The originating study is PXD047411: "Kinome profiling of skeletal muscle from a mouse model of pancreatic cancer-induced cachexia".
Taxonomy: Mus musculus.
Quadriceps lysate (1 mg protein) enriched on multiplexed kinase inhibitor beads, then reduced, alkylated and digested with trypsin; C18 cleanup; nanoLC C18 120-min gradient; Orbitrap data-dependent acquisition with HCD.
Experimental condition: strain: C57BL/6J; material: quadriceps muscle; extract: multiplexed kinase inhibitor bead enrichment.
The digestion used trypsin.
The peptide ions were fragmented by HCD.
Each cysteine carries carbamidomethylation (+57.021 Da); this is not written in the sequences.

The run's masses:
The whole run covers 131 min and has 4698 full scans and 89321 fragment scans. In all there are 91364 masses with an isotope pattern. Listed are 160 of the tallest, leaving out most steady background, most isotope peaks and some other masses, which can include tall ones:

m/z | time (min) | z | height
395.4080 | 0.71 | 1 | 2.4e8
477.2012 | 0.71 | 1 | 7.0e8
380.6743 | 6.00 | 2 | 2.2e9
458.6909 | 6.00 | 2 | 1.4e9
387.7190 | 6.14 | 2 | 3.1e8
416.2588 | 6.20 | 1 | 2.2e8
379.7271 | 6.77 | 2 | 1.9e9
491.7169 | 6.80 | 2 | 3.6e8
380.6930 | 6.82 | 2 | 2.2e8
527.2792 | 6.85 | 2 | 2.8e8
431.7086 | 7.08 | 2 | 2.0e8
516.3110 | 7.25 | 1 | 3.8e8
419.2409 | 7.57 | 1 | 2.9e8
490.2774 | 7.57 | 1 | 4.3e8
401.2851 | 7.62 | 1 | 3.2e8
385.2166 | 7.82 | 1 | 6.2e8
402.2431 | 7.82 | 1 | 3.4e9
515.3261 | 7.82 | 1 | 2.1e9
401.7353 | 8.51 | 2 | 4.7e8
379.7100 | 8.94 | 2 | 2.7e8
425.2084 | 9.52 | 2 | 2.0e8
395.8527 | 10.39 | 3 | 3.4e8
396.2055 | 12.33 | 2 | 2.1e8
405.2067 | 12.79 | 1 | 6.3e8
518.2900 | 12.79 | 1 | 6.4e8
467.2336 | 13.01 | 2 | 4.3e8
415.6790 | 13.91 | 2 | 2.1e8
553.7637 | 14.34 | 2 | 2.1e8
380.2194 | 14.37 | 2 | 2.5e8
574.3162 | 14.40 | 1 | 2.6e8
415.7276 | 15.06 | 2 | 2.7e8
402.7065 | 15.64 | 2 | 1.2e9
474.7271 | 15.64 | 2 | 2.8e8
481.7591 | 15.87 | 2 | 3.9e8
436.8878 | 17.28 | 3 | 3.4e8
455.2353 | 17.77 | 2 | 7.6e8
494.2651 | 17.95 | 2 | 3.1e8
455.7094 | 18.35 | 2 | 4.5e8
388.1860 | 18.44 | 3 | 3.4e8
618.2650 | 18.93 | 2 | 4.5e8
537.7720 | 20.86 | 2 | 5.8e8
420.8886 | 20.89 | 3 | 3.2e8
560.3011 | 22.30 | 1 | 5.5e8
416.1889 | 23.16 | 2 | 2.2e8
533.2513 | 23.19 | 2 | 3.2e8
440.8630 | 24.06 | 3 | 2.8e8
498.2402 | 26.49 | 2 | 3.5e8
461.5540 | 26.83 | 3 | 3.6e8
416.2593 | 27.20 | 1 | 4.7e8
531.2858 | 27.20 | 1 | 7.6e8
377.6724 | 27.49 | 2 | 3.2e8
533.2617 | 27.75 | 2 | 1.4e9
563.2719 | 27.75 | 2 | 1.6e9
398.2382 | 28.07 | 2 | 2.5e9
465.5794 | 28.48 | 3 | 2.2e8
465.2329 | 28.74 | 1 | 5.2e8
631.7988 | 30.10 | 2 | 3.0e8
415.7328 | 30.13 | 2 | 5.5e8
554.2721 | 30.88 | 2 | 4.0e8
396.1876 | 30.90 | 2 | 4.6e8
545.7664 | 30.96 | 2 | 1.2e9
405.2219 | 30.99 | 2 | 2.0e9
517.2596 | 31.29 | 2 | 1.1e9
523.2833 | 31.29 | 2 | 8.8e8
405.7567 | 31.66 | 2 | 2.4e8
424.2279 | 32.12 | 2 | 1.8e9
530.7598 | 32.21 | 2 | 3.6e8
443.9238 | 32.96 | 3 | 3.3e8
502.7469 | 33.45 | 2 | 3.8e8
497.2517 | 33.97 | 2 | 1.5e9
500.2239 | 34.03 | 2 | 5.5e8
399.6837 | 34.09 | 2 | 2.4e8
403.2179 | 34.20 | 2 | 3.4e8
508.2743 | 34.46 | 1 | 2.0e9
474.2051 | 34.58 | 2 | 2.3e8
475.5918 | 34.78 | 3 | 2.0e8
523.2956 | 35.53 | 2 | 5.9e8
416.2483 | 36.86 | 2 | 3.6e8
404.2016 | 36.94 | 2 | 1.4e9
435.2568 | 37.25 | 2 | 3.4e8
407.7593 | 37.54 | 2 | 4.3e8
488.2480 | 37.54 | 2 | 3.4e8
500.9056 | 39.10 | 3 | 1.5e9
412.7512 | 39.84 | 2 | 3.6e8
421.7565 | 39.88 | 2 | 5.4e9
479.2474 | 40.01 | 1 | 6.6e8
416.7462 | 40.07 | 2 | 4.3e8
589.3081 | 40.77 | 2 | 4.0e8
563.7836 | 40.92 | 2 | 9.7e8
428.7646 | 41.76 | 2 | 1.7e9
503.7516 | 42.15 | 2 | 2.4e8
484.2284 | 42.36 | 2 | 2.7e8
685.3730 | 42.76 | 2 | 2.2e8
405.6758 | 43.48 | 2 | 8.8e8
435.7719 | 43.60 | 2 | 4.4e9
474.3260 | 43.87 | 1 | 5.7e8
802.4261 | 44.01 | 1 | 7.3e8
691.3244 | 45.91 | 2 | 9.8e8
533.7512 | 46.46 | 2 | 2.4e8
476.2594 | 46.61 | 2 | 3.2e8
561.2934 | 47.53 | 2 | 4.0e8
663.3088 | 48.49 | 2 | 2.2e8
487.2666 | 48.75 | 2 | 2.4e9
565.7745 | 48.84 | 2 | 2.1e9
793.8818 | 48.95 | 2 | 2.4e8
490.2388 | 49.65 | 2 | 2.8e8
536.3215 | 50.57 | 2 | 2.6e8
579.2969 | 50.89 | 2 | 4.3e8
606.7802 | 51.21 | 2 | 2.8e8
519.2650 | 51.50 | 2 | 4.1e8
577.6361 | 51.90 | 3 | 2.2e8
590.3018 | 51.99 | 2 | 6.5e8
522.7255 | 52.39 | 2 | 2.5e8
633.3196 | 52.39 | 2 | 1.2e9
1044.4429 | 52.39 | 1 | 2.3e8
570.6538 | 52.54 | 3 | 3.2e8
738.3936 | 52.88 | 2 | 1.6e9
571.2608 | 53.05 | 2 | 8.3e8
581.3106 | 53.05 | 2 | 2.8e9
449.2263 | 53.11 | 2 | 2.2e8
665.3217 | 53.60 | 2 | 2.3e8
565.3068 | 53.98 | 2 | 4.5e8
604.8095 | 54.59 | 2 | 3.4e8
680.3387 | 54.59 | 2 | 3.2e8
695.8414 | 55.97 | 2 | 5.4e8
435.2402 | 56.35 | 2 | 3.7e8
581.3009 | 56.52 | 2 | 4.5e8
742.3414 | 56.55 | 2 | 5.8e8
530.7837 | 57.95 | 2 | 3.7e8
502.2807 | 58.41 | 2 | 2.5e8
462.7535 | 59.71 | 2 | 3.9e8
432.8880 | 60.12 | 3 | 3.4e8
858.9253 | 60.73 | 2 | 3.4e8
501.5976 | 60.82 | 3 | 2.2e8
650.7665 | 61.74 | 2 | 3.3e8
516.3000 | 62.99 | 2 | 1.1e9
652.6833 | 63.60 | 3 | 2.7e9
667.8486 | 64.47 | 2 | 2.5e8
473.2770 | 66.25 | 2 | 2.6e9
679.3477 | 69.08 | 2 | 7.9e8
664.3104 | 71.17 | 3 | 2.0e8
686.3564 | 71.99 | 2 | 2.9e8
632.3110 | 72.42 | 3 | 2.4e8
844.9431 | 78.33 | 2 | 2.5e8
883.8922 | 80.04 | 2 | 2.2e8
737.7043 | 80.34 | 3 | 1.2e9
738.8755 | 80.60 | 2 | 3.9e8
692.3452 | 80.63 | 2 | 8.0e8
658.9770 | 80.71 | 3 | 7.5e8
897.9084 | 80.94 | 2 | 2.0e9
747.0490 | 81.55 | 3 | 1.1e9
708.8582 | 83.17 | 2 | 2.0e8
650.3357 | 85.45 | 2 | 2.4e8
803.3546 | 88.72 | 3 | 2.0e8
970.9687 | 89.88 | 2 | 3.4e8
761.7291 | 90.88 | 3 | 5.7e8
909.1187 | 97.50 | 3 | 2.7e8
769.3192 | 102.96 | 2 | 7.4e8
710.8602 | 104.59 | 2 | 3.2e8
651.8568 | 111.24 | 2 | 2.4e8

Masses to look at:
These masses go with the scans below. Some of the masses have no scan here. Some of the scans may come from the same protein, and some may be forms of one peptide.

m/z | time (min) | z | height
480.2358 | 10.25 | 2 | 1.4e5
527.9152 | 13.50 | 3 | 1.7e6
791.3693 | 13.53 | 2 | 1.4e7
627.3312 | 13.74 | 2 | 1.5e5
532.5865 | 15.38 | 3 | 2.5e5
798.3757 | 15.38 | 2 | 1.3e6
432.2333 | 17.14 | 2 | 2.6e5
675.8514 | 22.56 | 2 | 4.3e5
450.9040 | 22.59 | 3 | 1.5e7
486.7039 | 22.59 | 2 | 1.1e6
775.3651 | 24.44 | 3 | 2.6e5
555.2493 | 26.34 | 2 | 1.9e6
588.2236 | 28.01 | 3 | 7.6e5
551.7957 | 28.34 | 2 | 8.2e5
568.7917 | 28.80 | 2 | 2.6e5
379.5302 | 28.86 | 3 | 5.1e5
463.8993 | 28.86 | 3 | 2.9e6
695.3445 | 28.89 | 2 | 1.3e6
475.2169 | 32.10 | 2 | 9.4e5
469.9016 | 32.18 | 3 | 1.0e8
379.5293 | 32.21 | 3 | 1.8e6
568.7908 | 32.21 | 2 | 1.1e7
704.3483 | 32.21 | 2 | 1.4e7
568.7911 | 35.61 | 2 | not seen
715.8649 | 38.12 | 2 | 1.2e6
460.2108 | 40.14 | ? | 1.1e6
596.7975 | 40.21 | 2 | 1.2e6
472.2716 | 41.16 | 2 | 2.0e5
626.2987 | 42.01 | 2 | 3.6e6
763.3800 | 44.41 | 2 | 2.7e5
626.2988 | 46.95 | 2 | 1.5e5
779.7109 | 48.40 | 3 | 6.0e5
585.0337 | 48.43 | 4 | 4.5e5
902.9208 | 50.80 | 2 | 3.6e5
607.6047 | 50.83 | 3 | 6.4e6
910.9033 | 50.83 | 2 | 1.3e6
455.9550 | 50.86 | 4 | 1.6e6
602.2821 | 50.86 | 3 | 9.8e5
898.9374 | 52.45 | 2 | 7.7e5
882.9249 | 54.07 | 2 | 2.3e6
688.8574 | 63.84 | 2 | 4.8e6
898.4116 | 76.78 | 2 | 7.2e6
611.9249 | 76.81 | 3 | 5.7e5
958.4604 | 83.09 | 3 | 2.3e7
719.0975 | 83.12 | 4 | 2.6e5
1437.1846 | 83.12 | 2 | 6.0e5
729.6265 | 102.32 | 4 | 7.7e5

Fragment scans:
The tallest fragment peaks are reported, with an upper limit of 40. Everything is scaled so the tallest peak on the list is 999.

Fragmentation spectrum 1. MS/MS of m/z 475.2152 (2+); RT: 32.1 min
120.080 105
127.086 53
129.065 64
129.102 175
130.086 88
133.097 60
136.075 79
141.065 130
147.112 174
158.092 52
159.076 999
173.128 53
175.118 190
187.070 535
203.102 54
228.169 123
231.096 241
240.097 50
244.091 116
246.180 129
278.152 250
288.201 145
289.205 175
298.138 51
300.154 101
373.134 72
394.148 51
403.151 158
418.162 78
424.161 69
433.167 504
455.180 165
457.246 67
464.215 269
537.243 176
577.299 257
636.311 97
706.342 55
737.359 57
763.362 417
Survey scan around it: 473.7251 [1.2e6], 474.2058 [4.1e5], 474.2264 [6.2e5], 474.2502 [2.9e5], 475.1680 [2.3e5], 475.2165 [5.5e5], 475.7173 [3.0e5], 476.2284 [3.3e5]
Likeliest peptide: N(+0.98)AGEIGEMK, 0.98
Fragment assignments: 129.065 = internal AG | 129.102 = y1-H2O | 130.086 = y1-NH3 | 147.112 = y1 | 159.076 = a2 | 187.070 = b2 | 244.091 = b3 | 278.152 = y2 | 300.154 = internal GEI | 373.134 = b4 | 464.215 = y4 | 577.299 = y5 | 706.342 = y6 | 763.362 = y7

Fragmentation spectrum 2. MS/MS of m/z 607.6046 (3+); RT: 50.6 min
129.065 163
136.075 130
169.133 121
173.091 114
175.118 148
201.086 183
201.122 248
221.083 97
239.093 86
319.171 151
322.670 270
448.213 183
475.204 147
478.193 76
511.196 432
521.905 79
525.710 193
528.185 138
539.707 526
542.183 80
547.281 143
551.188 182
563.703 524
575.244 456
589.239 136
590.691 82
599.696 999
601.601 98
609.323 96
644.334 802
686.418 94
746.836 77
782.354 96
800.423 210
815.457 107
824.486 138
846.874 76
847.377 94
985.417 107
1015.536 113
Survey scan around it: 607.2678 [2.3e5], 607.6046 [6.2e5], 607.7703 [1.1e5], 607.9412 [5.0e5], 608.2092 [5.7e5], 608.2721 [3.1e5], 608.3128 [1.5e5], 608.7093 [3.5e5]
Likeliest peptide: GAEAANVTGPDGVPVEGSR with a calcium ion in place of two protons (+37.947 Da); the site is not settled, 0.90
Fragment assignments: 129.065 = b2 | 175.118 = y1 | 319.171 = y3 | 322.670 = y6²⁺ | 448.213 = y4 | 521.905 = y16³⁺ | 547.281 = y5 | 601.601 = parent-H2O³⁺ | 644.334 = y6 | 746.836 = y15²⁺ | 782.354 = y16²⁺ | 800.423 = y8 | 846.874 = y17²⁺ | 847.377 = y17²⁺+i

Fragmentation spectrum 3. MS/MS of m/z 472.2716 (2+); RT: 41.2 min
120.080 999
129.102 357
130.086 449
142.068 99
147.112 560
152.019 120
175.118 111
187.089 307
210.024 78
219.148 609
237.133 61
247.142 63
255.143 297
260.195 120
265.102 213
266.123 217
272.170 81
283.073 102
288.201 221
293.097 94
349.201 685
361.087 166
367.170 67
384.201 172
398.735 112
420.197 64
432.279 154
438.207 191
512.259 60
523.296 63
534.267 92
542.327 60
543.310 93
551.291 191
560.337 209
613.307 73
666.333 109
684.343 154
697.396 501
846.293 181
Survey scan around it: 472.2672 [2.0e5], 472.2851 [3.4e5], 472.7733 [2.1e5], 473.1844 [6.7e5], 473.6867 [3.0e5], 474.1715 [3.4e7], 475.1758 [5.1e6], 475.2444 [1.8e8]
Likeliest peptide: FVHQTAIK, 0.99
Fragment assignments: 120.080 = immonium F | 129.102 = y1-H2O | 130.086 = y1-NH3 | 147.112 = y1 | 219.148 = a2 | 237.133 = internal VH | 247.142 = b2 | 260.195 = y2 | 266.123 = internal HQ | 349.201 = y6²⁺ | 367.170 = internal HQT | 384.201 = b3 | 398.735 = y7²⁺ | 432.279 = y4 | 438.207 = internal HQTA | 512.259 = b4 | 542.327 = y5-H2O | 543.310 = y5-NH3 | 560.337 = y5 | 613.307 = b5 | 666.333 = b6-H2O | 684.343 = b6 | 697.396 = y6

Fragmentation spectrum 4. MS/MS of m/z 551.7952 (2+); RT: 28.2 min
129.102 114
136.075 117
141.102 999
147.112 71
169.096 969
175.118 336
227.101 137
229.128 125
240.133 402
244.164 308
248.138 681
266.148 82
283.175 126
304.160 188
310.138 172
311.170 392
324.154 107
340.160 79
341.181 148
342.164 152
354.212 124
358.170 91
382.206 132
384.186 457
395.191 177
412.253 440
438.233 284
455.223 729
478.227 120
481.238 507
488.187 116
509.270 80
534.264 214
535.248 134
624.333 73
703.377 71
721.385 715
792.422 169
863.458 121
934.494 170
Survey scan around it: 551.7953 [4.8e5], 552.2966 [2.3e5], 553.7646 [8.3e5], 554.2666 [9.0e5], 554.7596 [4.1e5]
Likeliest peptide: APAAAPPDPAPK, 0.99
Fragment assignments: 129.102 = y1-H2O | 141.102 = a2 | 147.112 = y1 | 169.096 = b2 | 240.133 = b3 | 244.164 = y2 | 266.148 = internal APP | 283.175 = a4 | 304.160 = y6-NH3²⁺ | 310.138 = internal PPD | 311.170 = b4 | 354.212 = a5 | 382.206 = b5 | 412.253 = y4 | 478.227 = internal PPDPA | 509.270 = y5-H2O | 624.333 = y6 | 703.377 = y7-H2O | 721.385 = y7 | 792.422 = y8 | 863.458 = y9 | 934.494 = y10

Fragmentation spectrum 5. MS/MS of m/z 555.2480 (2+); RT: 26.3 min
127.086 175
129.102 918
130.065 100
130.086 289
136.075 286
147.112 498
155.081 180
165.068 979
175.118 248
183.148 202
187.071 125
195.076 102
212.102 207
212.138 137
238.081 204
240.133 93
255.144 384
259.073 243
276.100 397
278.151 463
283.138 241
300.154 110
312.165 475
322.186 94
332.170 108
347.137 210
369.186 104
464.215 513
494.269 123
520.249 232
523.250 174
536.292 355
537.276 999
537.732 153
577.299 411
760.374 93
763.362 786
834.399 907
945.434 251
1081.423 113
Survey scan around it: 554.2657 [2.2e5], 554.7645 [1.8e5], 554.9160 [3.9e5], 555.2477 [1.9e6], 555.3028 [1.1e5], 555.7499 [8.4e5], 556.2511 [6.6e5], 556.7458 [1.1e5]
Likeliest peptide: M(+15.99)QAGEIGEMK, 0.99
Fragment assignments: 129.102 = y1-H2O | 130.086 = y1-NH3 | 147.112 = y1 | 212.102 = b2-CH4SO | 259.073 = b2-NH3 | 276.100 = b2 | 278.151 = y2 | 283.138 = b3-CH4SO | 300.154 = internal GEI | 347.137 = b3 | 464.215 = y4 | 523.250 = parent-CH4SO²⁺ | 577.299 = y5 | 763.362 = y7 | 834.399 = y8 | 945.434 = y9-NH3

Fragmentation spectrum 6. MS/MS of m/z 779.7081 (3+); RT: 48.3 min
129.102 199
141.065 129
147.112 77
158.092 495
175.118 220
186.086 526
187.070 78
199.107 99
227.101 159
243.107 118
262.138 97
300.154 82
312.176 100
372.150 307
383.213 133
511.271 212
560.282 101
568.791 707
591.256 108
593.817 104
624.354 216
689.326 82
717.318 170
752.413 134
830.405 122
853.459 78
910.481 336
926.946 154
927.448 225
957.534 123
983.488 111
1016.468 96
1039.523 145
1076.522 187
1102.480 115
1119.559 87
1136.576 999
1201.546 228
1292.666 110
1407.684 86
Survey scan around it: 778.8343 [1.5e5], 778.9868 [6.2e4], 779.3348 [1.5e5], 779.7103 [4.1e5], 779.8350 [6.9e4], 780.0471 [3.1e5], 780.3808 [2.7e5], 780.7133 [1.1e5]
Likeliest peptide: NAGEIGEMKDGVPEGTQLQAHR, 0.99
Fragment assignments: 158.092 = a2 | 175.118 = y1 | 186.086 = b2 | 187.070 = internal GE | 199.107 = internal PE-CO | 227.101 = internal PE | 243.107 = b3 | 300.154 = internal GEI | 312.176 = y2 | 372.150 = b4 | 383.213 = y3 | 511.271 = y4 | 560.282 = y10-NH3²⁺ | 568.791 = y10²⁺ | 624.354 = y5 | 752.413 = y6 | 853.459 = y7 | 910.481 = y8 | 926.946 = y17²⁺ | 927.448 = y17²⁺+i | 983.488 = y18²⁺ | 1039.523 = y9 | 1076.522 = y20²⁺ | 1102.480 = b11 | 1119.559 = y10-NH3 | 1136.576 = y10 | 1201.546 = b12 | 1292.666 = y12 | 1407.684 = y13

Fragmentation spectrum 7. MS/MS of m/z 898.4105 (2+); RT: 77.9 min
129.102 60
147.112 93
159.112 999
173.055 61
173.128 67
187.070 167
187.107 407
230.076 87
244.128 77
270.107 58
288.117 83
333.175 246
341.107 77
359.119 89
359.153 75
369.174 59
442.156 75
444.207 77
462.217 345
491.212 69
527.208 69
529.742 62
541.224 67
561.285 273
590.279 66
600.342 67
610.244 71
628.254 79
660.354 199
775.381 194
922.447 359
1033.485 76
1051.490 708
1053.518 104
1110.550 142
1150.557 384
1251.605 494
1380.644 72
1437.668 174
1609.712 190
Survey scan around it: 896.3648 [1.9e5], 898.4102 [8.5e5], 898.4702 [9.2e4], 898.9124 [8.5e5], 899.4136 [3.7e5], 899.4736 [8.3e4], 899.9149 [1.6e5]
Likeliest peptide: SVGDGETVEFDVVEGEK, 0.99
Fragment assignments: 129.102 = y1-H2O | 147.112 = y1 | 159.112 = a2 | 173.055 = internal GD | 187.070 = internal GE | 187.107 = b2 | 230.076 = internal GDG | 244.128 = b3 | 270.107 = internal GET-H2O | 288.117 = internal GET | 333.175 = y3 | 359.119 = internal GDGE | 359.153 = b4 | 444.207 = y4-H2O | 462.217 = y4 | 491.212 = internal VEFD | 527.208 = b6-H2O | 561.285 = y5 | 628.254 = b7-H2O | 660.354 = y6 | 775.381 = y7 | 922.447 = y8 | 1033.485 = y9-H2O | 1051.490 = y9 | 1150.557 = y10 | 1251.605 = y11 | 1380.644 = y12 | 1437.668 = y13 | 1609.712 = y15

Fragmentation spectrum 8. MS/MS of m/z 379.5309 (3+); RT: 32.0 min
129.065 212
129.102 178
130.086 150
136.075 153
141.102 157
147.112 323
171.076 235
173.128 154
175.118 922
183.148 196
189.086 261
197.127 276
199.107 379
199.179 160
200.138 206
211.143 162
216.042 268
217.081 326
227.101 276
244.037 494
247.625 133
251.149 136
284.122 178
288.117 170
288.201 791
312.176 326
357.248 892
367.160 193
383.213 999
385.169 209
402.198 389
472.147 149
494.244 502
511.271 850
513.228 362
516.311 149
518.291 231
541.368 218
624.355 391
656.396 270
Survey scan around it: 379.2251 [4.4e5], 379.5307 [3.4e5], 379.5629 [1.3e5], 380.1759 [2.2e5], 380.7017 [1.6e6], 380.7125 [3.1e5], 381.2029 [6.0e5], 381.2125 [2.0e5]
Compared with scan 6, this peptide measures about 1200.53 Da lighter. Shared peaks include scan 6's y1, y2, y3, y4 and y5.
Likeliest peptide: PEGTQLQAHR, 0.99
Fragment assignments: 175.118 = y1 | 199.107 = a2 | 227.101 = b2 | 247.625 = y4-NH3²⁺ | 284.122 = b3 | 288.117 = internal EGT | 312.176 = y2 | 367.160 = b4-H2O | 383.213 = y3 | 385.169 = b4 | 494.244 = y4-NH3 | 511.271 = y4 | 513.228 = b5 | 624.355 = y5

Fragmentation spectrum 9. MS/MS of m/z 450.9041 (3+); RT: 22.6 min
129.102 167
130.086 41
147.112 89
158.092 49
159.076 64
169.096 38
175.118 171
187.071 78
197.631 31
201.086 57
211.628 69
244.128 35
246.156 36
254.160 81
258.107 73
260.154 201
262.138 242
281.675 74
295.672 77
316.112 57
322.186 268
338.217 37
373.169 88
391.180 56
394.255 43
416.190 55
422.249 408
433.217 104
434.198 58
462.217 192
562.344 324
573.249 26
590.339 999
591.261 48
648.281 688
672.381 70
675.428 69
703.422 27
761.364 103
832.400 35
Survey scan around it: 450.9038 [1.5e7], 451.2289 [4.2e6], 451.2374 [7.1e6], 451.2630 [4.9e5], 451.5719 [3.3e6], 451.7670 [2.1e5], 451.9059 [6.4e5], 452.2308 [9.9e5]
Likeliest peptide: PRPAPAIGEAEDK, 0.99
Fragment assignments: 129.102 = y1-H2O | 130.086 = y1-NH3 | 147.112 = y1 | 159.076 = internal GE-CO | 169.096 = internal PA | 187.071 = internal GE | 201.086 = internal EA | 211.628 = b4²⁺ | 244.128 = y2-H2O | 254.160 = b2 | 258.107 = internal GEA | 260.154 = b5²⁺ | 262.138 = y2 | 295.672 = b6²⁺ | 316.112 = internal AED | 373.169 = y3-H2O | 391.180 = y3 | 394.255 = a4 | 422.249 = b4 | 462.217 = y4 | 562.344 = a6 | 573.249 = y5-H2O | 590.339 = b6 | 591.261 = y5 | 648.281 = y6 | 675.428 = a7 | 703.422 = b7 | 761.364 = y7 | 832.400 = y8

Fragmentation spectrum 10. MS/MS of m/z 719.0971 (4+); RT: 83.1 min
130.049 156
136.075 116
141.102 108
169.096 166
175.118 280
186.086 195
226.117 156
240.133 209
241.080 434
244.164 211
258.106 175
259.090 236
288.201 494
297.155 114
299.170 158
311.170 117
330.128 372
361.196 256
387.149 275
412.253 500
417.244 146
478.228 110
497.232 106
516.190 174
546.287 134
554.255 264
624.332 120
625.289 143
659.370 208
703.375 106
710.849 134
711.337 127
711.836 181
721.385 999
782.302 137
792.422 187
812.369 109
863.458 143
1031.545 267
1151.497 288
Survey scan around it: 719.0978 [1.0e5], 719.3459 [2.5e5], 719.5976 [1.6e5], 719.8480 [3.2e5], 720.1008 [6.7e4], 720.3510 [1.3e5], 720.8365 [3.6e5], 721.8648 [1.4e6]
Against scan 4, this peptide measures about 1770.78 Da heavier. The peaks in common include that scan's y2, y4, y6, y7, y8 and y9.
Likeliest peptide: (+42.01)-SEAGEATTGGTTLPQAAADAPAAAPPDPAPK, 0.90
Fragment assignments: 130.049 = b1 | 141.102 = internal AP-CO | 169.096 = internal AP | 226.117 = internal PQ | 240.133 = internal APA | 241.080 = b2-H2O | 244.164 = y2 | 258.106 = internal EAG | 259.090 = b2 | 297.155 = internal PQA | 311.170 = internal APAA | 330.128 = b3 | 361.196 = y7²⁺ | 387.149 = b4 | 412.253 = y4 | 478.228 = internal PPDPA | 516.190 = b5 | 554.255 = internal PQAAAD | 624.332 = y6 | 703.375 = y7-H2O | 721.385 = y7 | 792.422 = y8 | 863.458 = y9 | 1031.545 = y11

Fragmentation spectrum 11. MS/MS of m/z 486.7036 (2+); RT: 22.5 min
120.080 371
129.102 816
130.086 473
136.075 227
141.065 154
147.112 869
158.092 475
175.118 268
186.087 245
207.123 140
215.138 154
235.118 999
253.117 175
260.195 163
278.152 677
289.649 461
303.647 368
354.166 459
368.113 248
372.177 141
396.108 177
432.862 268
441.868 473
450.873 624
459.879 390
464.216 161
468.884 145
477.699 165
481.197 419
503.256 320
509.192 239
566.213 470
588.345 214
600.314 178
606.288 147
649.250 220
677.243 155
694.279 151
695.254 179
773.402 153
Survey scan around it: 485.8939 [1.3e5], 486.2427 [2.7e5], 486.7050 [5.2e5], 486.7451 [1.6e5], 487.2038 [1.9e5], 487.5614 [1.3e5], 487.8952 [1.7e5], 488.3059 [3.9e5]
Compared with scan 1, the neutral mass is about 22.98 Da heavier. Recurring here: that scan's y1, y2 and y4. Moved by the same mass: scan 1's b4 to 396.108.
Likeliest peptide: NAGEIGEMK and an aluminium ion in place of three protons (+23.958 Da), position not fixed by the fragments, 0.90
Fragment assignments: 129.102 = y1-H2O | 130.086 = y1-NH3 | 147.112 = y1 | 158.092 = a2 | 186.087 = b2 | 278.152 = y2 | 368.113 = a4 | 396.108 = b4 | 464.216 = y4 | 477.699 = parent-H2O²⁺ | 481.197 = a5 | 509.192 = b5 | 566.213 = b6 | 677.243 = b7-H2O | 695.254 = b7

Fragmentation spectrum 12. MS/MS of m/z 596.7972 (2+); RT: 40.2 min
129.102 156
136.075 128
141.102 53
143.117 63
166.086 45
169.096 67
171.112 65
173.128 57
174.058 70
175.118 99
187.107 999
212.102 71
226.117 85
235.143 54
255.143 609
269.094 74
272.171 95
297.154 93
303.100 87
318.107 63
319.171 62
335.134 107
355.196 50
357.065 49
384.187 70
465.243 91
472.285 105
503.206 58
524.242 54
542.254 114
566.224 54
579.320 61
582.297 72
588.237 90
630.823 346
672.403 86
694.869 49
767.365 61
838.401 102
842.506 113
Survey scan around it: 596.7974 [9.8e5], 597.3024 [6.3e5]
Likeliest peptide: SPAASGAPQAPAPA, 0.80 / something else, 0.20
Fragment assignments: 169.096 = y2-H2O | 187.107 = y2 | 226.117 = internal GAP | 297.154 = internal APQ | 355.196 = y4 | 384.187 = internal PAASG | 465.243 = internal PQAPA | 524.242 = b7-H2O | 542.254 = b7 | 767.365 = b9 | 838.401 = b10

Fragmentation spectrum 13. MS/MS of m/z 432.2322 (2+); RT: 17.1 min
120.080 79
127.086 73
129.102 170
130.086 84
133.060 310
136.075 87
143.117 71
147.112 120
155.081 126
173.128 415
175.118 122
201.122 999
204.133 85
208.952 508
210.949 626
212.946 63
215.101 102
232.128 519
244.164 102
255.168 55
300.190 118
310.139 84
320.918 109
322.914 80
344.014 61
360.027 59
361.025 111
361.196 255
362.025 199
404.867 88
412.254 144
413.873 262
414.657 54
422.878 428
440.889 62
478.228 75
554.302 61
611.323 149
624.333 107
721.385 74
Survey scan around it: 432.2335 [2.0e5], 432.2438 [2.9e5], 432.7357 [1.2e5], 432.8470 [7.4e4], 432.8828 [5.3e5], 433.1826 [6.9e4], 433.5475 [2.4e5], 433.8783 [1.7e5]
Relative to scan 4, the neutral mass is about 239.13 Da lighter. Recurring here: scan 4's y1, y2, y4, y6 and y7.
Likeliest peptide: AAPPDPAPK, 0.90
Fragment assignments: 129.102 = y1-H2O | 130.086 = y1-NH3 | 147.112 = y1 | 244.164 = y2 | 361.196 = y7²⁺ | 412.254 = y4 | 624.333 = y6 | 721.385 = y7

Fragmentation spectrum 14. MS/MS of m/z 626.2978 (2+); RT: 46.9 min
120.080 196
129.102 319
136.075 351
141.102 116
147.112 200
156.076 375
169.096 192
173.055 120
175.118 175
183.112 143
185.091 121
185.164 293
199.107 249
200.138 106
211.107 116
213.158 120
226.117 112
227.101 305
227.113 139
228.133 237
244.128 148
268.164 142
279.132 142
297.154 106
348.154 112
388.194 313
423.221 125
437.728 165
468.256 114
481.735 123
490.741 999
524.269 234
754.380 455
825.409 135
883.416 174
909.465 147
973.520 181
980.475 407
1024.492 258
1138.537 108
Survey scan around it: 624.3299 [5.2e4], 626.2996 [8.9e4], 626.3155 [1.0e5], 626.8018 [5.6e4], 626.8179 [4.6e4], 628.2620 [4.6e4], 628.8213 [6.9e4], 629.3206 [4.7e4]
Likeliest peptide: DGVPEGTQLQAH, 0.99
Fragment assignments: 156.076 = y1 | 173.055 = b2 | 227.113 = y2 | 244.128 = a3 | 468.256 = y4 | 481.735 = y9-H2O²⁺ | 490.741 = y9²⁺ | 754.380 = y7 | 883.416 = y8 | 980.475 = y9

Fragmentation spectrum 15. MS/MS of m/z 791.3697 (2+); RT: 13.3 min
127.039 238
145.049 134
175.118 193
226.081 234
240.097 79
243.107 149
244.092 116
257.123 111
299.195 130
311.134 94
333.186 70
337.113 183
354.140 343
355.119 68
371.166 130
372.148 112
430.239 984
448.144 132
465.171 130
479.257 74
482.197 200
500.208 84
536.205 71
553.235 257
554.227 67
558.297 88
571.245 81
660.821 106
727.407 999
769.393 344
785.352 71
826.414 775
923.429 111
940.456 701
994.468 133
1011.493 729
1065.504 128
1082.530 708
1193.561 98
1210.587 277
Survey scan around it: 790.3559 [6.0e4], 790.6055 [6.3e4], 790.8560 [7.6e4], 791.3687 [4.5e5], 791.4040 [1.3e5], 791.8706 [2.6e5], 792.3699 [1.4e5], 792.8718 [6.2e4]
Likeliest peptide: ENQQAANGPNQPSAR, 0.99
Fragment assignments: 175.118 = y1 | 226.081 = b2-H2O | 243.107 = internal NQ | 244.092 = b2 | 257.123 = internal QQ | 333.186 = y3 | 354.140 = b3-H2O | 355.119 = b3-NH3 | 371.166 = internal NQQ | 372.148 = b3 | 430.239 = y4 | 482.197 = b4-H2O | 500.208 = b4 | 553.235 = b5-H2O | 558.297 = y5 | 571.245 = b5 | 660.821 = y13-H2O²⁺ | 769.393 = y7 | 826.414 = y8 | 923.429 = y9-NH3 | 940.456 = y9 | 994.468 = y10-NH3 | 1011.493 = y10 | 1065.504 = y11-NH3 | 1082.530 = y11 | 1193.561 = y12-NH3 | 1210.587 = y12

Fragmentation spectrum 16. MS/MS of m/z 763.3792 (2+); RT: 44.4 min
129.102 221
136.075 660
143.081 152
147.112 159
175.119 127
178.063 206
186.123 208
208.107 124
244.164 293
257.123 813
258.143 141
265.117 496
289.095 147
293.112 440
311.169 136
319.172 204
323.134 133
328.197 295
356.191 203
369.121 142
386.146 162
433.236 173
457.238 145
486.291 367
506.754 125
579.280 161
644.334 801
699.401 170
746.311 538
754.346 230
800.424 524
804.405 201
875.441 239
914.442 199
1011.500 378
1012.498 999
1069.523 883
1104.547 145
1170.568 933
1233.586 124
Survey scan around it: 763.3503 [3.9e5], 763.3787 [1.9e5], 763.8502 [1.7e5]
Relative to scan 2, the neutral mass is about 295.05 Da lighter. Recurring here: that scan's y1, y3, y6 and y8.
Likeliest peptide: AANVTGPDGVPVEGSR, 0.99
Fragment assignments: 143.081 = b2 | 175.119 = y1 | 257.123 = b3 | 258.143 = internal VTG | 319.172 = y3 | 328.197 = a4 | 356.191 = b4 | 457.238 = b5 | 506.754 = y10²⁺ | 644.334 = y6 | 800.424 = y8 | 1012.498 = y10 | 1069.523 = y11 | 1170.568 = y12

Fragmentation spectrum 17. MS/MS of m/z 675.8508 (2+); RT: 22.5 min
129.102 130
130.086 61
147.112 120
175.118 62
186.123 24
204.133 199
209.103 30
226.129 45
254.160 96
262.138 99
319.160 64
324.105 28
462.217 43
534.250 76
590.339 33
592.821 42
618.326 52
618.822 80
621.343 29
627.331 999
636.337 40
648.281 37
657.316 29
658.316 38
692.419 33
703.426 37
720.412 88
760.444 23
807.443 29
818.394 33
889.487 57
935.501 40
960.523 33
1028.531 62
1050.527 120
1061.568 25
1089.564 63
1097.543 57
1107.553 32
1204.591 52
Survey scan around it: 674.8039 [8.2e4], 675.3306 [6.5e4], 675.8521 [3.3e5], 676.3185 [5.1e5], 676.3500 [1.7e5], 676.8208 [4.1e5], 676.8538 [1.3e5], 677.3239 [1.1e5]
Same neutral mass as scan 9, at another charge and at about the same time. Recurring here: that scan's b2, b6, b7, y1, y2, y4 and y6.
Likeliest peptide: PRPAPAIGEAEDK, 0.99
Fragment assignments: 129.102 = y1-H2O | 130.086 = y1-NH3 | 147.112 = y1 | 254.160 = b2 | 262.138 = y2 | 462.217 = y4 | 590.339 = b6 | 618.326 = y12-H2O²⁺ | 627.331 = y12²⁺ | 648.281 = y6 | 703.426 = b7 | 760.444 = b8 | 889.487 = b9 | 960.523 = b10 | 1061.568 = a11 | 1089.564 = b11 | 1097.543 = y11 | 1204.591 = b12

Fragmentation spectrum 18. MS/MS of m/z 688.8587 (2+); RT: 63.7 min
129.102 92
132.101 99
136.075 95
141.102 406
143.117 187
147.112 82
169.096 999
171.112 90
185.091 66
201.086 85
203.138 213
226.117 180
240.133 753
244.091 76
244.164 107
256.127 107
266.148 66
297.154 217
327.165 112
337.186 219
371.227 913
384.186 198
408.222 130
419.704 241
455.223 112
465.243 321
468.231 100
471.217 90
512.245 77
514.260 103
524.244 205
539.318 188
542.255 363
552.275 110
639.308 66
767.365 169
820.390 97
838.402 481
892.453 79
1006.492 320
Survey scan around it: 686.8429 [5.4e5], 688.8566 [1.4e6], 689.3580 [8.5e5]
Likeliest peptide: SPAASGAPQAPAPAAL, 0.99
Fragment assignments: 132.101 = y1 | 141.102 = internal PA-CO | 169.096 = internal PA | 185.091 = b2 | 203.138 = y2 | 226.117 = internal PQ | 240.133 = internal PAA | 256.127 = b3 | 266.148 = internal PAP | 297.154 = internal APQ | 327.165 = b4 | 337.186 = internal APAP | 371.227 = y4 | 384.186 = internal PAASG | 408.222 = internal PAPAA | 455.223 = internal PAASGA | 465.243 = internal PQAPA | 471.217 = b6 | 514.260 = a7 | 524.244 = b7-H2O | 539.318 = y6 | 542.255 = b7 | 639.308 = b8 | 767.365 = b9 | 820.390 = b10-H2O | 838.402 = b10 | 1006.492 = b12

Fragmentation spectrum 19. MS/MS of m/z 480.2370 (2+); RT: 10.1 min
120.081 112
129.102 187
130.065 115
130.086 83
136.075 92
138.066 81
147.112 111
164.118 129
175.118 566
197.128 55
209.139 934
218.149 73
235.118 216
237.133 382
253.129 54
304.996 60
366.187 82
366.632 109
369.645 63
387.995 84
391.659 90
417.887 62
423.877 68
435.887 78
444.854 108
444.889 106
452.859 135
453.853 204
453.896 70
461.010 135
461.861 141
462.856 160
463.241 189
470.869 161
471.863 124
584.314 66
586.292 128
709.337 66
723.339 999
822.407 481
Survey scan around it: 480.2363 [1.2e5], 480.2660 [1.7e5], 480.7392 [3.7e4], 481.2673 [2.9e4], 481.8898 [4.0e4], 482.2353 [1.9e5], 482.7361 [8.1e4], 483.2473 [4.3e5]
Likeliest peptide: HVGQTFDR, 0.45 / something else, 0.55
Fragment assignments: 120.081 = immonium F | 175.118 = y1 | 209.139 = a2 | 237.133 = b2 | 253.129 = b5-H2O²⁺ | 723.339 = y6 | 822.407 = y7

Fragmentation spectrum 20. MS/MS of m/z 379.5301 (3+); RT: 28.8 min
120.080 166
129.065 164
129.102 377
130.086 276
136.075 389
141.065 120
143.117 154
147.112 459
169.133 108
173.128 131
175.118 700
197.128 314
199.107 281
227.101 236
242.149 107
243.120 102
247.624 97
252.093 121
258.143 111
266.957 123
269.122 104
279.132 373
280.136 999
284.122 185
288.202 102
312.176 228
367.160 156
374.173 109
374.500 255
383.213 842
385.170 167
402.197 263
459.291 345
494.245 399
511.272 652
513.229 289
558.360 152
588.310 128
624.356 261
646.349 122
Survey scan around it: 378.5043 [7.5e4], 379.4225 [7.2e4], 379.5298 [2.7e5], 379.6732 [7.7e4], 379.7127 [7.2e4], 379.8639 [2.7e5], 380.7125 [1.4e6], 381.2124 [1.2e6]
The same precursor as scan 8, but 3 min earlier. The peaks in common include that scan's b3, b4, b5, y1, y2, y3, y4 and y5.
Likeliest peptide: PEGTQLQAHR, 0.99
Fragment assignments: 175.118 = y1 | 199.107 = a2 | 227.101 = b2 | 242.149 = internal QL | 247.624 = y4-NH3²⁺ | 284.122 = b3 | 312.176 = y2 | 367.160 = b4-H2O | 383.213 = y3 | 385.170 = b4 | 494.245 = y4-NH3 | 511.272 = y4 | 513.229 = b5 | 624.356 = y5

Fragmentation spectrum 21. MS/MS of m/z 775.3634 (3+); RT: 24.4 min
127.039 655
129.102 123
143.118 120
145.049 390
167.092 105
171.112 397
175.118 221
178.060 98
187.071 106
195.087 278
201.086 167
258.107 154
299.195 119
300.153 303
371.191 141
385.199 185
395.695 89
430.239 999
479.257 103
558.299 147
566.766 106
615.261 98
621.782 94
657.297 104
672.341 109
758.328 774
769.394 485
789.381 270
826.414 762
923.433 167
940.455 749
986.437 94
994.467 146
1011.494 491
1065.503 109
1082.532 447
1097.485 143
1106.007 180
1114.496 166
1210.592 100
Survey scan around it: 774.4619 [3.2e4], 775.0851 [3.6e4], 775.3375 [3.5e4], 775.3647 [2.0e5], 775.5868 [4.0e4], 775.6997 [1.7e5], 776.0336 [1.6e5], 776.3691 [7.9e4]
Against scan 15, this peptide measures about 742.34 Da heavier. Shared peaks include that scan's y4, y5, y7, y8, y9, y10, y11 and y12. Moved by the same mass: scan 15's b2 to 986.437 (b9 here), b3 to 1114.496 (b10 here).
Likeliest peptide: IGEAEDKENQQAANGPNQPSAR, 0.99
Fragment assignments: 143.118 = a2 | 171.112 = b2 | 175.118 = y1 | 187.071 = internal GE | 201.086 = internal EA | 258.107 = internal GEA | 300.153 = b3 | 371.191 = b4 | 385.199 = y7²⁺ | 430.239 = y4 | 558.299 = y5 | 615.261 = b6 | 621.782 = b11²⁺ | 657.297 = b12²⁺ | 672.341 = y6 | 769.394 = y7 | 826.414 = y8 | 923.433 = y9-NH3 | 940.455 = y9 | 986.437 = b9 | 994.467 = y10-NH3 | 1011.494 = y10 | 1065.503 = y11-NH3 | 1082.532 = y11 | 1106.007 = y21²⁺ | 1114.496 = b10 | 1210.592 = y12

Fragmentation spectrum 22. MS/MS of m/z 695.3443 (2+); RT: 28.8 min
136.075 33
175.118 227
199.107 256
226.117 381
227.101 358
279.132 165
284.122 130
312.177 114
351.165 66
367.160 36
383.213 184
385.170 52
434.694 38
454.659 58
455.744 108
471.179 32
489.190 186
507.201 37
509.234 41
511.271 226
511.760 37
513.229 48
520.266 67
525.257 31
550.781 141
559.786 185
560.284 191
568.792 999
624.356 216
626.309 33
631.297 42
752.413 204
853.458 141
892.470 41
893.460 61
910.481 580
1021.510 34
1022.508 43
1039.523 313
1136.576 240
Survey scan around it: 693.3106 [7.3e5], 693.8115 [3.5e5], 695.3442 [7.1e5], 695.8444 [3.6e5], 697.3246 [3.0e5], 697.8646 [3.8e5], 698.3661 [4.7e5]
Compared with scan 8, the neutral mass is about 253.10 Da heavier. The peaks in common include scan 8's y1, y2, y3, y4 and y5.
Likeliest peptide: D(-18.01)GVPEGTQLQAHR, 0.85 / something else, 0.15
Fragment assignments: 175.118 = y1 | 199.107 = internal PE-CO | 226.117 = a3 | 227.101 = internal PE | 284.122 = internal PEG | 312.177 = y2 | 351.165 = b4 | 383.213 = y3 | 385.170 = internal PEGT | 455.744 = y8²⁺ | 511.271 = y4 | 513.229 = internal PEGTQ | 520.266 = y9²⁺ | 559.786 = y10-H2O²⁺ | 560.284 = y10-NH3²⁺ | 568.792 = y10²⁺ | 624.356 = y5 | 626.309 = internal PEGTQL | 752.413 = y6 | 853.458 = y7 | 892.470 = y8-H2O | 893.460 = y8-NH3 | 910.481 = y8 | 1021.510 = y9-H2O | 1022.508 = y9-H2O+i | 1039.523 = y9 | 1136.576 = y10

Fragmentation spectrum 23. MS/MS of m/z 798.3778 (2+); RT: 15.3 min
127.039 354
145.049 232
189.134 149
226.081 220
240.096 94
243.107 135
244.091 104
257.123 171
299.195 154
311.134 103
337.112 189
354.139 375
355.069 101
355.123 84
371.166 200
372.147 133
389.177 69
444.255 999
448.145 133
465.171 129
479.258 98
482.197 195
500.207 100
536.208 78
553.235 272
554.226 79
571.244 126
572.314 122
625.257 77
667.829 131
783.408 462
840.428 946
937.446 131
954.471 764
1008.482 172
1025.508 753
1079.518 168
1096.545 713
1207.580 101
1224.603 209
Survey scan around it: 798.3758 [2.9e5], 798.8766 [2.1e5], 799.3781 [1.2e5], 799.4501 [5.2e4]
Compared with scan 15, this peptide measures about 14.02 Da heavier. Shared peaks include scan 15's b2, b3, b4 and b5. Moved by the same mass: scan 15's y1 to 189.134, y4 to 444.255, y5 to 572.314, y7 to 783.408, y8 to 840.428.
Likeliest peptide: ENQQAANGPNQPSAR(+14.02), 0.90
Fragment assignments: 189.134 = y1 | 226.081 = b2-H2O | 243.107 = internal NQ | 244.091 = b2 | 257.123 = internal QQ | 354.139 = b3-H2O | 355.123 = b3-NH3 | 371.166 = internal NQQ | 372.147 = b3 | 444.255 = y4 | 482.197 = b4-H2O | 500.207 = b4 | 553.235 = b5-H2O | 571.244 = b5 | 572.314 = y5 | 625.257 = b6-NH3 | 667.829 = y13-H2O²⁺ | 783.408 = y7 | 840.428 = y8 | 937.446 = y9-NH3 | 954.471 = y9 | 1008.482 = y10-NH3 | 1025.508 = y10 | 1079.518 = y11-NH3 | 1096.545 = y11 | 1207.580 = y12-NH3 | 1224.603 = y12

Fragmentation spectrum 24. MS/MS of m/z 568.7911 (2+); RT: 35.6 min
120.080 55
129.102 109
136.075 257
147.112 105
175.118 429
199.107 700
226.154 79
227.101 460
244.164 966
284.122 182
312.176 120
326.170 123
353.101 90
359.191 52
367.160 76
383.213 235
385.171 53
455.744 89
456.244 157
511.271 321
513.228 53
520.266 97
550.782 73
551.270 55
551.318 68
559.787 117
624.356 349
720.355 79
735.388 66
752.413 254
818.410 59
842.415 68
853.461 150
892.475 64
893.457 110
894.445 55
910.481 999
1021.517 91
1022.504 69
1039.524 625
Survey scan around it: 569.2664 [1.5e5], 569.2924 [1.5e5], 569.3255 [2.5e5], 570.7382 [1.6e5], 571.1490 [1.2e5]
Same neutral mass as scan 20, in a different charge state, but 7 min later. Recurring here: that scan's b3, b4, b5, y1, y2, y3, y4 and y5.
Likeliest peptide: PEGTQLQAHR, 0.99
Fragment assignments: 175.118 = y1 | 199.107 = a2 | 227.101 = b2 | 284.122 = b3 | 312.176 = y2 | 367.160 = b4-H2O | 383.213 = y3 | 385.171 = b4 | 455.744 = y8²⁺ | 511.271 = y4 | 513.228 = b5 | 520.266 = y9²⁺ | 559.787 = parent-H2O²⁺ | 624.356 = y5 | 735.388 = y6-NH3 | 752.413 = y6 | 853.461 = y7 | 892.475 = y8-H2O | 893.457 = y8-NH3 | 910.481 = y8 | 1021.517 = y9-H2O | 1022.504 = y9-NH3 | 1039.524 = y9

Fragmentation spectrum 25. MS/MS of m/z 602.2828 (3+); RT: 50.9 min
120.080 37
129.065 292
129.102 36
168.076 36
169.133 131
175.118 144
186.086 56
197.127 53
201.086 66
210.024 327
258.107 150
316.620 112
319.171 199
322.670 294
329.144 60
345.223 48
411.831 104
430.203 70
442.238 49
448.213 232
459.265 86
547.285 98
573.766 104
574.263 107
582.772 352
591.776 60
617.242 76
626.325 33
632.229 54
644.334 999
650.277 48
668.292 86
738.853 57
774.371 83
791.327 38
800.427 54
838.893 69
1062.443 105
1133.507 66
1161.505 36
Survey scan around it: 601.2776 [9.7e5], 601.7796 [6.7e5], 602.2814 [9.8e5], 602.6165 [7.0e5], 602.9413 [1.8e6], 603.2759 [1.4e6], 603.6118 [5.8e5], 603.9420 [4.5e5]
Against scan 2, this peptide measures about 15.97 Da lighter. The peaks in common include that scan's b2, y1, y3, y4, y5, y6, y6²⁺ and y8. Moved by the same mass, divided by the ion's charge: that scan's y15²⁺ to 738.853, y16²⁺ to 774.371, y17²⁺ to 838.893.
Likeliest peptide: GAEAANVTGPDGVPVEGSR plus a sodium ion in place of a proton (+21.982 Da), site not determined, 0.90
Fragment assignments: 129.065 = b2 | 169.133 = internal VP-CO | 175.118 = y1 | 186.086 = internal AN | 197.127 = internal VP | 201.086 = internal AE | 258.107 = b3 | 319.171 = y3 | 322.670 = y6²⁺ | 329.144 = b4 | 430.203 = y4-H2O | 448.213 = y4 | 547.285 = y5 | 626.325 = y6-H2O | 644.334 = y6 | 738.853 = y15²⁺ | 774.371 = y16²⁺ | 800.427 = y8 | 838.893 = y17²⁺ | 1062.443 = b12 | 1133.507 = a13 | 1161.505 = b13

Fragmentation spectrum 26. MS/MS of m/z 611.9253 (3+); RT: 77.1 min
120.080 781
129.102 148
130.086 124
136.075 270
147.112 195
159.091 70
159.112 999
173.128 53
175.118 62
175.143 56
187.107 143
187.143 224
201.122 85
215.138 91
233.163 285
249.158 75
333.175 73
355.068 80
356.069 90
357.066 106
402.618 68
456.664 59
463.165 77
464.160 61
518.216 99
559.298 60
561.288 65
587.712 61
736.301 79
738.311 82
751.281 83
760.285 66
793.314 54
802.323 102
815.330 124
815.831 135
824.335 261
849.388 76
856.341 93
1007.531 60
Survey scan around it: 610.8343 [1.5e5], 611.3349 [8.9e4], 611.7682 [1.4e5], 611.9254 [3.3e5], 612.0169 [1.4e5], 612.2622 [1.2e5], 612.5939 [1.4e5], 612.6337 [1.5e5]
Likeliest peptide: SVGDGETVEFDVVEGEK plus a calcium ion in place of two protons (+37.947 Da), site not determined, 0.40 / something else, 0.60
Fragment assignments: 120.080 = immonium F | 129.102 = y1-H2O | 130.086 = y1-NH3 | 147.112 = y1 | 159.112 = a2 | 173.128 = internal TV-CO | 187.107 = b2 | 201.122 = internal TV | 333.175 = y3 | 561.288 = y5 | 738.311 = y13²⁺ | 815.330 = y15-H2O²⁺ | 815.831 = y15-H2O²⁺+i | 824.335 = y15²⁺

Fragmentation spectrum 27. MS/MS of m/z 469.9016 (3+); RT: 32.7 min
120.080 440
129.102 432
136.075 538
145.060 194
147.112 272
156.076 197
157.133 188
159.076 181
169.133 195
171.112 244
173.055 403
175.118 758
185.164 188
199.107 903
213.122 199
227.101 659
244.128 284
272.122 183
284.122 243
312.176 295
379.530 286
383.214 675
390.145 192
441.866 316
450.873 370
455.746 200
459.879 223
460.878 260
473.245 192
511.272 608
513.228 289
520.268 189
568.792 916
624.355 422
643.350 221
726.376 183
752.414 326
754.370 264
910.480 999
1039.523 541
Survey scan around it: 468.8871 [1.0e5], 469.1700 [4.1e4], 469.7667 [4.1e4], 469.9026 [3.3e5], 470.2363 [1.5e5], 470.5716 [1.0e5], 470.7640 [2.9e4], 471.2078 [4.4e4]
Relative to scan 22, this peptide measures about 18.01 Da heavier. Shared peaks include scan 22's y4, y5, y6, y8, y8²⁺, y9, y9²⁺ and y10²⁺.
Likeliest peptide: DGVPEGTQLQAHR, 0.99
Fragment assignments: 145.060 = a2 | 159.076 = internal GT | 173.055 = b2 | 175.118 = y1 | 199.107 = internal PE-CO | 227.101 = internal PE | 244.128 = a3 | 272.122 = b3 | 284.122 = internal PEG | 312.176 = y2 | 379.530 = y10³⁺ | 383.214 = y3 | 455.746 = y8²⁺ | 511.272 = y4 | 513.228 = internal PEGTQ | 520.268 = y9²⁺ | 568.792 = y10²⁺ | 624.355 = y5 | 752.414 = y6 | 910.480 = y8 | 1039.523 = y9

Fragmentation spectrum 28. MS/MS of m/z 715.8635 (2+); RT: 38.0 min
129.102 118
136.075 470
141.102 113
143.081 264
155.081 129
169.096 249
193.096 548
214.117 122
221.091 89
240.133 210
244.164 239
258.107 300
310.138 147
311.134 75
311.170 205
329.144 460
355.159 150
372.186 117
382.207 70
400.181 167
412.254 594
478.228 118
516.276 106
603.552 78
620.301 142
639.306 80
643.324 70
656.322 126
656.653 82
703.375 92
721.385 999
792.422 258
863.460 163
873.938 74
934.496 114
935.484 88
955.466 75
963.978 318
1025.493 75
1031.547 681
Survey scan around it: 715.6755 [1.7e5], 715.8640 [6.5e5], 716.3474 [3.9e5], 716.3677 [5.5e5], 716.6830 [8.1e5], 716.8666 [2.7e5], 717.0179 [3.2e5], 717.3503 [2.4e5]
Against scan 4, the neutral mass is about 328.14 Da heavier. The peaks in common include scan 4's y2, y4, y7, y8, y9 and y10. Moved by the same mass: that scan's b4 to 639.306 (b8 here).
Likeliest peptide: AAADAPAAAPPDPAPK, 0.99
Fragment assignments: 129.102 = y1-H2O | 141.102 = internal AP-CO | 143.081 = b2 | 169.096 = internal AP | 214.117 = b3 | 240.133 = internal APA | 244.164 = y2 | 258.107 = internal AAD | 310.138 = internal PPD | 311.134 = b4-H2O | 311.170 = internal APAA | 329.144 = b4 | 355.159 = internal ADAP | 372.186 = a5 | 400.181 = b5 | 412.254 = y4 | 478.228 = internal PPDPA | 516.276 = y11²⁺ | 639.306 = b8 | 703.375 = y7-H2O | 721.385 = y7 | 792.422 = y8 | 863.460 = y9 | 934.496 = y10 | 1031.547 = y11

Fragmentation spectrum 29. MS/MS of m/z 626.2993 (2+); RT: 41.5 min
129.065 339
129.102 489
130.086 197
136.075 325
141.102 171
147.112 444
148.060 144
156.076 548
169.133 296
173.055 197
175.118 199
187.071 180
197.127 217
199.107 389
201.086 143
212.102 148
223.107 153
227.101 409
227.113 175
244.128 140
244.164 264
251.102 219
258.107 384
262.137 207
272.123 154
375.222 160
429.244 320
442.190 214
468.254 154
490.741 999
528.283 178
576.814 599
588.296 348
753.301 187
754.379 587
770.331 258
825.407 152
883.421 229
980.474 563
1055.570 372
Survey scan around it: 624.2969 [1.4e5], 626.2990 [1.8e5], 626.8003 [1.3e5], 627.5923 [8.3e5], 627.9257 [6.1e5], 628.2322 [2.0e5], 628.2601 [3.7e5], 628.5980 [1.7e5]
Same precursor as scan 14, but 5 min earlier. The peaks in common include scan 14's b2, y1, y2, y4, y7, y8, y9 and y9²⁺.
Likeliest peptide: DGVPEGTQLQAH, 0.99
Fragment assignments: 156.076 = y1 | 173.055 = b2 | 227.113 = y2 | 244.128 = a3 | 272.123 = b3 | 468.254 = y4 | 490.741 = y9²⁺ | 754.379 = y7 | 883.421 = y8 | 980.474 = y9

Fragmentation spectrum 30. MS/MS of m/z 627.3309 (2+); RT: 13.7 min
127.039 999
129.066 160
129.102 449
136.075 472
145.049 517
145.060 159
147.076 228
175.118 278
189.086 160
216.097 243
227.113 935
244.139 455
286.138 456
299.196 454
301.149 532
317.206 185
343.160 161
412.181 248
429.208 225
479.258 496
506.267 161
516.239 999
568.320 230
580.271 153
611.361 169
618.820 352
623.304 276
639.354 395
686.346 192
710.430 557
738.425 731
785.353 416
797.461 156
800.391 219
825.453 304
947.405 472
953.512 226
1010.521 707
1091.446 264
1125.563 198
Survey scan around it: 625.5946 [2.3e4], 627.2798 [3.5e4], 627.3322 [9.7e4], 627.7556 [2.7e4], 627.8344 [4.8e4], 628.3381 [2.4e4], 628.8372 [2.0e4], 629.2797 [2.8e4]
Likeliest peptide: unidentified

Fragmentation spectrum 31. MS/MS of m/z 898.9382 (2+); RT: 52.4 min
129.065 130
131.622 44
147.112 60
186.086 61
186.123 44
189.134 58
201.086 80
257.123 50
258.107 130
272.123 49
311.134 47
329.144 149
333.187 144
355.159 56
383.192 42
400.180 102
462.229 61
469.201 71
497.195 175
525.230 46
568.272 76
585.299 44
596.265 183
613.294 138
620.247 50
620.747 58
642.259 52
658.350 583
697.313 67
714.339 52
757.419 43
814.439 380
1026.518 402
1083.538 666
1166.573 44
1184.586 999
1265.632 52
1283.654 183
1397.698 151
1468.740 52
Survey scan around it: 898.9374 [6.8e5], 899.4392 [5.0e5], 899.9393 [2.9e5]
Relative to scan 25, this peptide measures about 7.96 Da lighter. Shared peaks include that scan's b2, b3 and b4.
Likeliest peptide: GAEAANVTGPDGVPVEGSR(+14.02), 0.90
Fragment assignments: 129.065 = b2 | 186.086 = internal AN | 189.134 = y1 | 201.086 = internal AE | 257.123 = internal AAN | 258.107 = b3 | 272.123 = internal AEA | 311.134 = b4-H2O | 329.144 = b4 | 333.187 = y3 | 383.192 = internal PVEG | 400.180 = b5 | 462.229 = y4 | 497.195 = b6-NH3 | 585.299 = a7 | 596.265 = b7-NH3 | 613.294 = b7 | 658.350 = y6 | 697.313 = b8-NH3 | 714.339 = b8 | 757.419 = y7 | 814.439 = y8 | 1026.518 = y10 | 1083.538 = y11 | 1166.573 = y12-H2O | 1184.586 = y12 | 1283.654 = y13 | 1397.698 = y14 | 1468.740 = y15

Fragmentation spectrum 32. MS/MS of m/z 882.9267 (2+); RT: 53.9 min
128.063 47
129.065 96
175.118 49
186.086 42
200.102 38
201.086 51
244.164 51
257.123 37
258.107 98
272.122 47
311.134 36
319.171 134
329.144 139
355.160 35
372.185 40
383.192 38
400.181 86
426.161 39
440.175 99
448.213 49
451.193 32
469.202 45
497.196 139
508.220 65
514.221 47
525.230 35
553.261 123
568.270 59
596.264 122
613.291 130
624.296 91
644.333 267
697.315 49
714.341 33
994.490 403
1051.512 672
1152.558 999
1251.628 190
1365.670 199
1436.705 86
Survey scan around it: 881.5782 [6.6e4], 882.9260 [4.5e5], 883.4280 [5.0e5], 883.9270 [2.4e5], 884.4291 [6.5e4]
Compared with scan 31, the neutral mass is about 32.02 Da lighter. Recurring here: that scan's b2, b3, b4, b5, b7 and b8. Moved by the same mass: that scan's y10 to 994.490, y11 to 1051.512, y12 to 1152.558, y13 to 1251.628, y14 to 1365.670.
Likeliest peptide: GAEAANVTGPD(-18.01)GVPVEGSR, 0.85 / something else, 0.15
Fragment assignments: 129.065 = b2 | 175.118 = y1 | 186.086 = internal AN | 201.086 = internal AE | 257.123 = internal AAN | 258.107 = b3 | 272.122 = internal AEA | 311.134 = b4-H2O | 319.171 = y3 | 329.144 = b4 | 372.185 = a5 | 383.192 = internal PVEG | 400.181 = b5 | 448.213 = y4 | 497.196 = b6-NH3 | 514.221 = b6 | 568.270 = y12-NH3²⁺ | 596.264 = b7-NH3 | 613.291 = b7 | 644.333 = y6 | 697.315 = b8-NH3 | 714.341 = b8 | 994.490 = y10 | 1051.512 = y11 | 1152.558 = y12 | 1251.628 = y13 | 1365.670 = y14 | 1436.705 = y15

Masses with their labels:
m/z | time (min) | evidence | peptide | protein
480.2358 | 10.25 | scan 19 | HVGQTFDR (only a guess) | Ybx3, if the peptide is right
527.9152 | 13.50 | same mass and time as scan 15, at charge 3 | ENQQAANGPNQPSAR | Ybx3
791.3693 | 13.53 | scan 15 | ENQQAANGPNQPSAR | Ybx3
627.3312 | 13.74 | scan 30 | no label | -
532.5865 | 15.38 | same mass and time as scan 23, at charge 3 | ENQQAANGPNQPSAR(+14.02) | Ybx3
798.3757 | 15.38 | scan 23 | ENQQAANGPNQPSAR(+14.02) | Ybx3
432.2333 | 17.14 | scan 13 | AAPPDPAPK | Ybx3
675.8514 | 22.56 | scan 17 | PRPAPAIGEAEDK | Ybx3
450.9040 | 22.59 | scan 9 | PRPAPAIGEAEDK | Ybx3
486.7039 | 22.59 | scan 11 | NAGEIGEMK + an aluminium ion in place of three protons (+23.958 Da) (site open) | a variant or close relative of Ybx3
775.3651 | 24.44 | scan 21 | IGEAEDKENQQAANGPNQPSAR | Ybx3
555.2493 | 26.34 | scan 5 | M(+15.99)QAGEIGEMK | Ybx3
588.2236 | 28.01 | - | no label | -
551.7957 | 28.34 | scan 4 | APAAAPPDPAPK | Ybx3
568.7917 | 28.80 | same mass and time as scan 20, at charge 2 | PEGTQLQAHR | Ybx3
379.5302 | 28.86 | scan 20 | PEGTQLQAHR | Ybx3
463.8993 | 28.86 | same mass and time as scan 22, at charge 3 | D(-18.01)GVPEGTQLQAHR | Ybx3
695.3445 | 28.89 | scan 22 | D(-18.01)GVPEGTQLQAHR | Ybx3
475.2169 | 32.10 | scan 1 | N(+0.98)AGEIGEMK | a variant or close relative of Ybx3
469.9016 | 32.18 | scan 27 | DGVPEGTQLQAHR | Ybx3
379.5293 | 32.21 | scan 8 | PEGTQLQAHR | Ybx3
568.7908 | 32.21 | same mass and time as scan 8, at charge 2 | PEGTQLQAHR | Ybx3
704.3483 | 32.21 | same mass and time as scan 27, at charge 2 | DGVPEGTQLQAHR | Ybx3
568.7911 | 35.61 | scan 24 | PEGTQLQAHR | Ybx3
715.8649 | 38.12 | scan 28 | AAADAPAAAPPDPAPK | Ybx3
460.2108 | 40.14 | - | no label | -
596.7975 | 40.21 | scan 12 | SPAASGAPQAPAPA (uncertain) | Ybx3, if the peptide is right
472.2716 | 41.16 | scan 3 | FVHQTAIK | Ybx3 (or a close relative)
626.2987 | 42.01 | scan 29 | DGVPEGTQLQAH | Ybx3
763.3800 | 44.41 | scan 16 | AANVTGPDGVPVEGSR | Ybx3
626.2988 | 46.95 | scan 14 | DGVPEGTQLQAH | Ybx3
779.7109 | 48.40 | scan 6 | NAGEIGEMKDGVPEGTQLQAHR | a variant or close relative of Ybx3
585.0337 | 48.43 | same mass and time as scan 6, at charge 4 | NAGEIGEMKDGVPEGTQLQAHR | a variant or close relative of Ybx3
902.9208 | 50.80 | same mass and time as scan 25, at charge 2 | GAEAANVTGPDGVPVEGSR, carrying a sodium ion in place of a proton (+21.982 Da) at an undetermined site | Ybx3
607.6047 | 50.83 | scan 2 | GAEAANVTGPDGVPVEGSR with a calcium ion in place of two protons (+37.947 Da) (unlocalised) | Ybx3
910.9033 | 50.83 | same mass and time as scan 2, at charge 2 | GAEAANVTGPDGVPVEGSR, carrying a calcium ion in place of two protons (+37.947 Da) at an undetermined site | Ybx3
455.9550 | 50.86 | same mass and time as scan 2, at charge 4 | GAEAANVTGPDGVPVEGSR with a calcium ion in place of two protons (+37.947 Da) (unlocalised) | Ybx3
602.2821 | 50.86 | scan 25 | GAEAANVTGPDGVPVEGSR, carrying a sodium ion in place of a proton (+21.982 Da) at an undetermined site | Ybx3
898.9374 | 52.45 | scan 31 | GAEAANVTGPDGVPVEGSR(+14.02) | Ybx3
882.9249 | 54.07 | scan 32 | GAEAANVTGPD(-18.01)GVPVEGSR | Ybx3
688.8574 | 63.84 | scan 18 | SPAASGAPQAPAPAAL | Ybx3
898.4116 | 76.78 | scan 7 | SVGDGETVEFDVVEGEK | Ybx3 (or a close relative)
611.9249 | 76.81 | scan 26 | SVGDGETVEFDVVEGEK with a calcium ion in place of two protons (+37.947 Da); the site is not settled (only a guess) | Ybx3 (or a close relative), if the peptide is right
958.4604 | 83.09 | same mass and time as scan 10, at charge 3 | (+42.01)-SEAGEATTGGTTLPQAAADAPAAAPPDPAPK | Ybx3
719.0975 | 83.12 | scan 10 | (+42.01)-SEAGEATTGGTTLPQAAADAPAAAPPDPAPK | Ybx3
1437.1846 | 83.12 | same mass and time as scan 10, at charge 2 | (+42.01)-SEAGEATTGGTTLPQAAADAPAAAPPDPAPK | Ybx3
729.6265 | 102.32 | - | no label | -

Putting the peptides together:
- Scans 1, 2, 3, 4, 5, 6, 7, 8, 9, 10, 11, 13, 14, 15, 16, 17, 18, 20, 21, 22, 23, 24, 25, 27, 28, 29, 31 and 32: 18 peptides of Y-box-binding protein 3 (Ybx3, Q9JKB3) or of its close relatives. Scans 12, 19 and 26 may belong here too.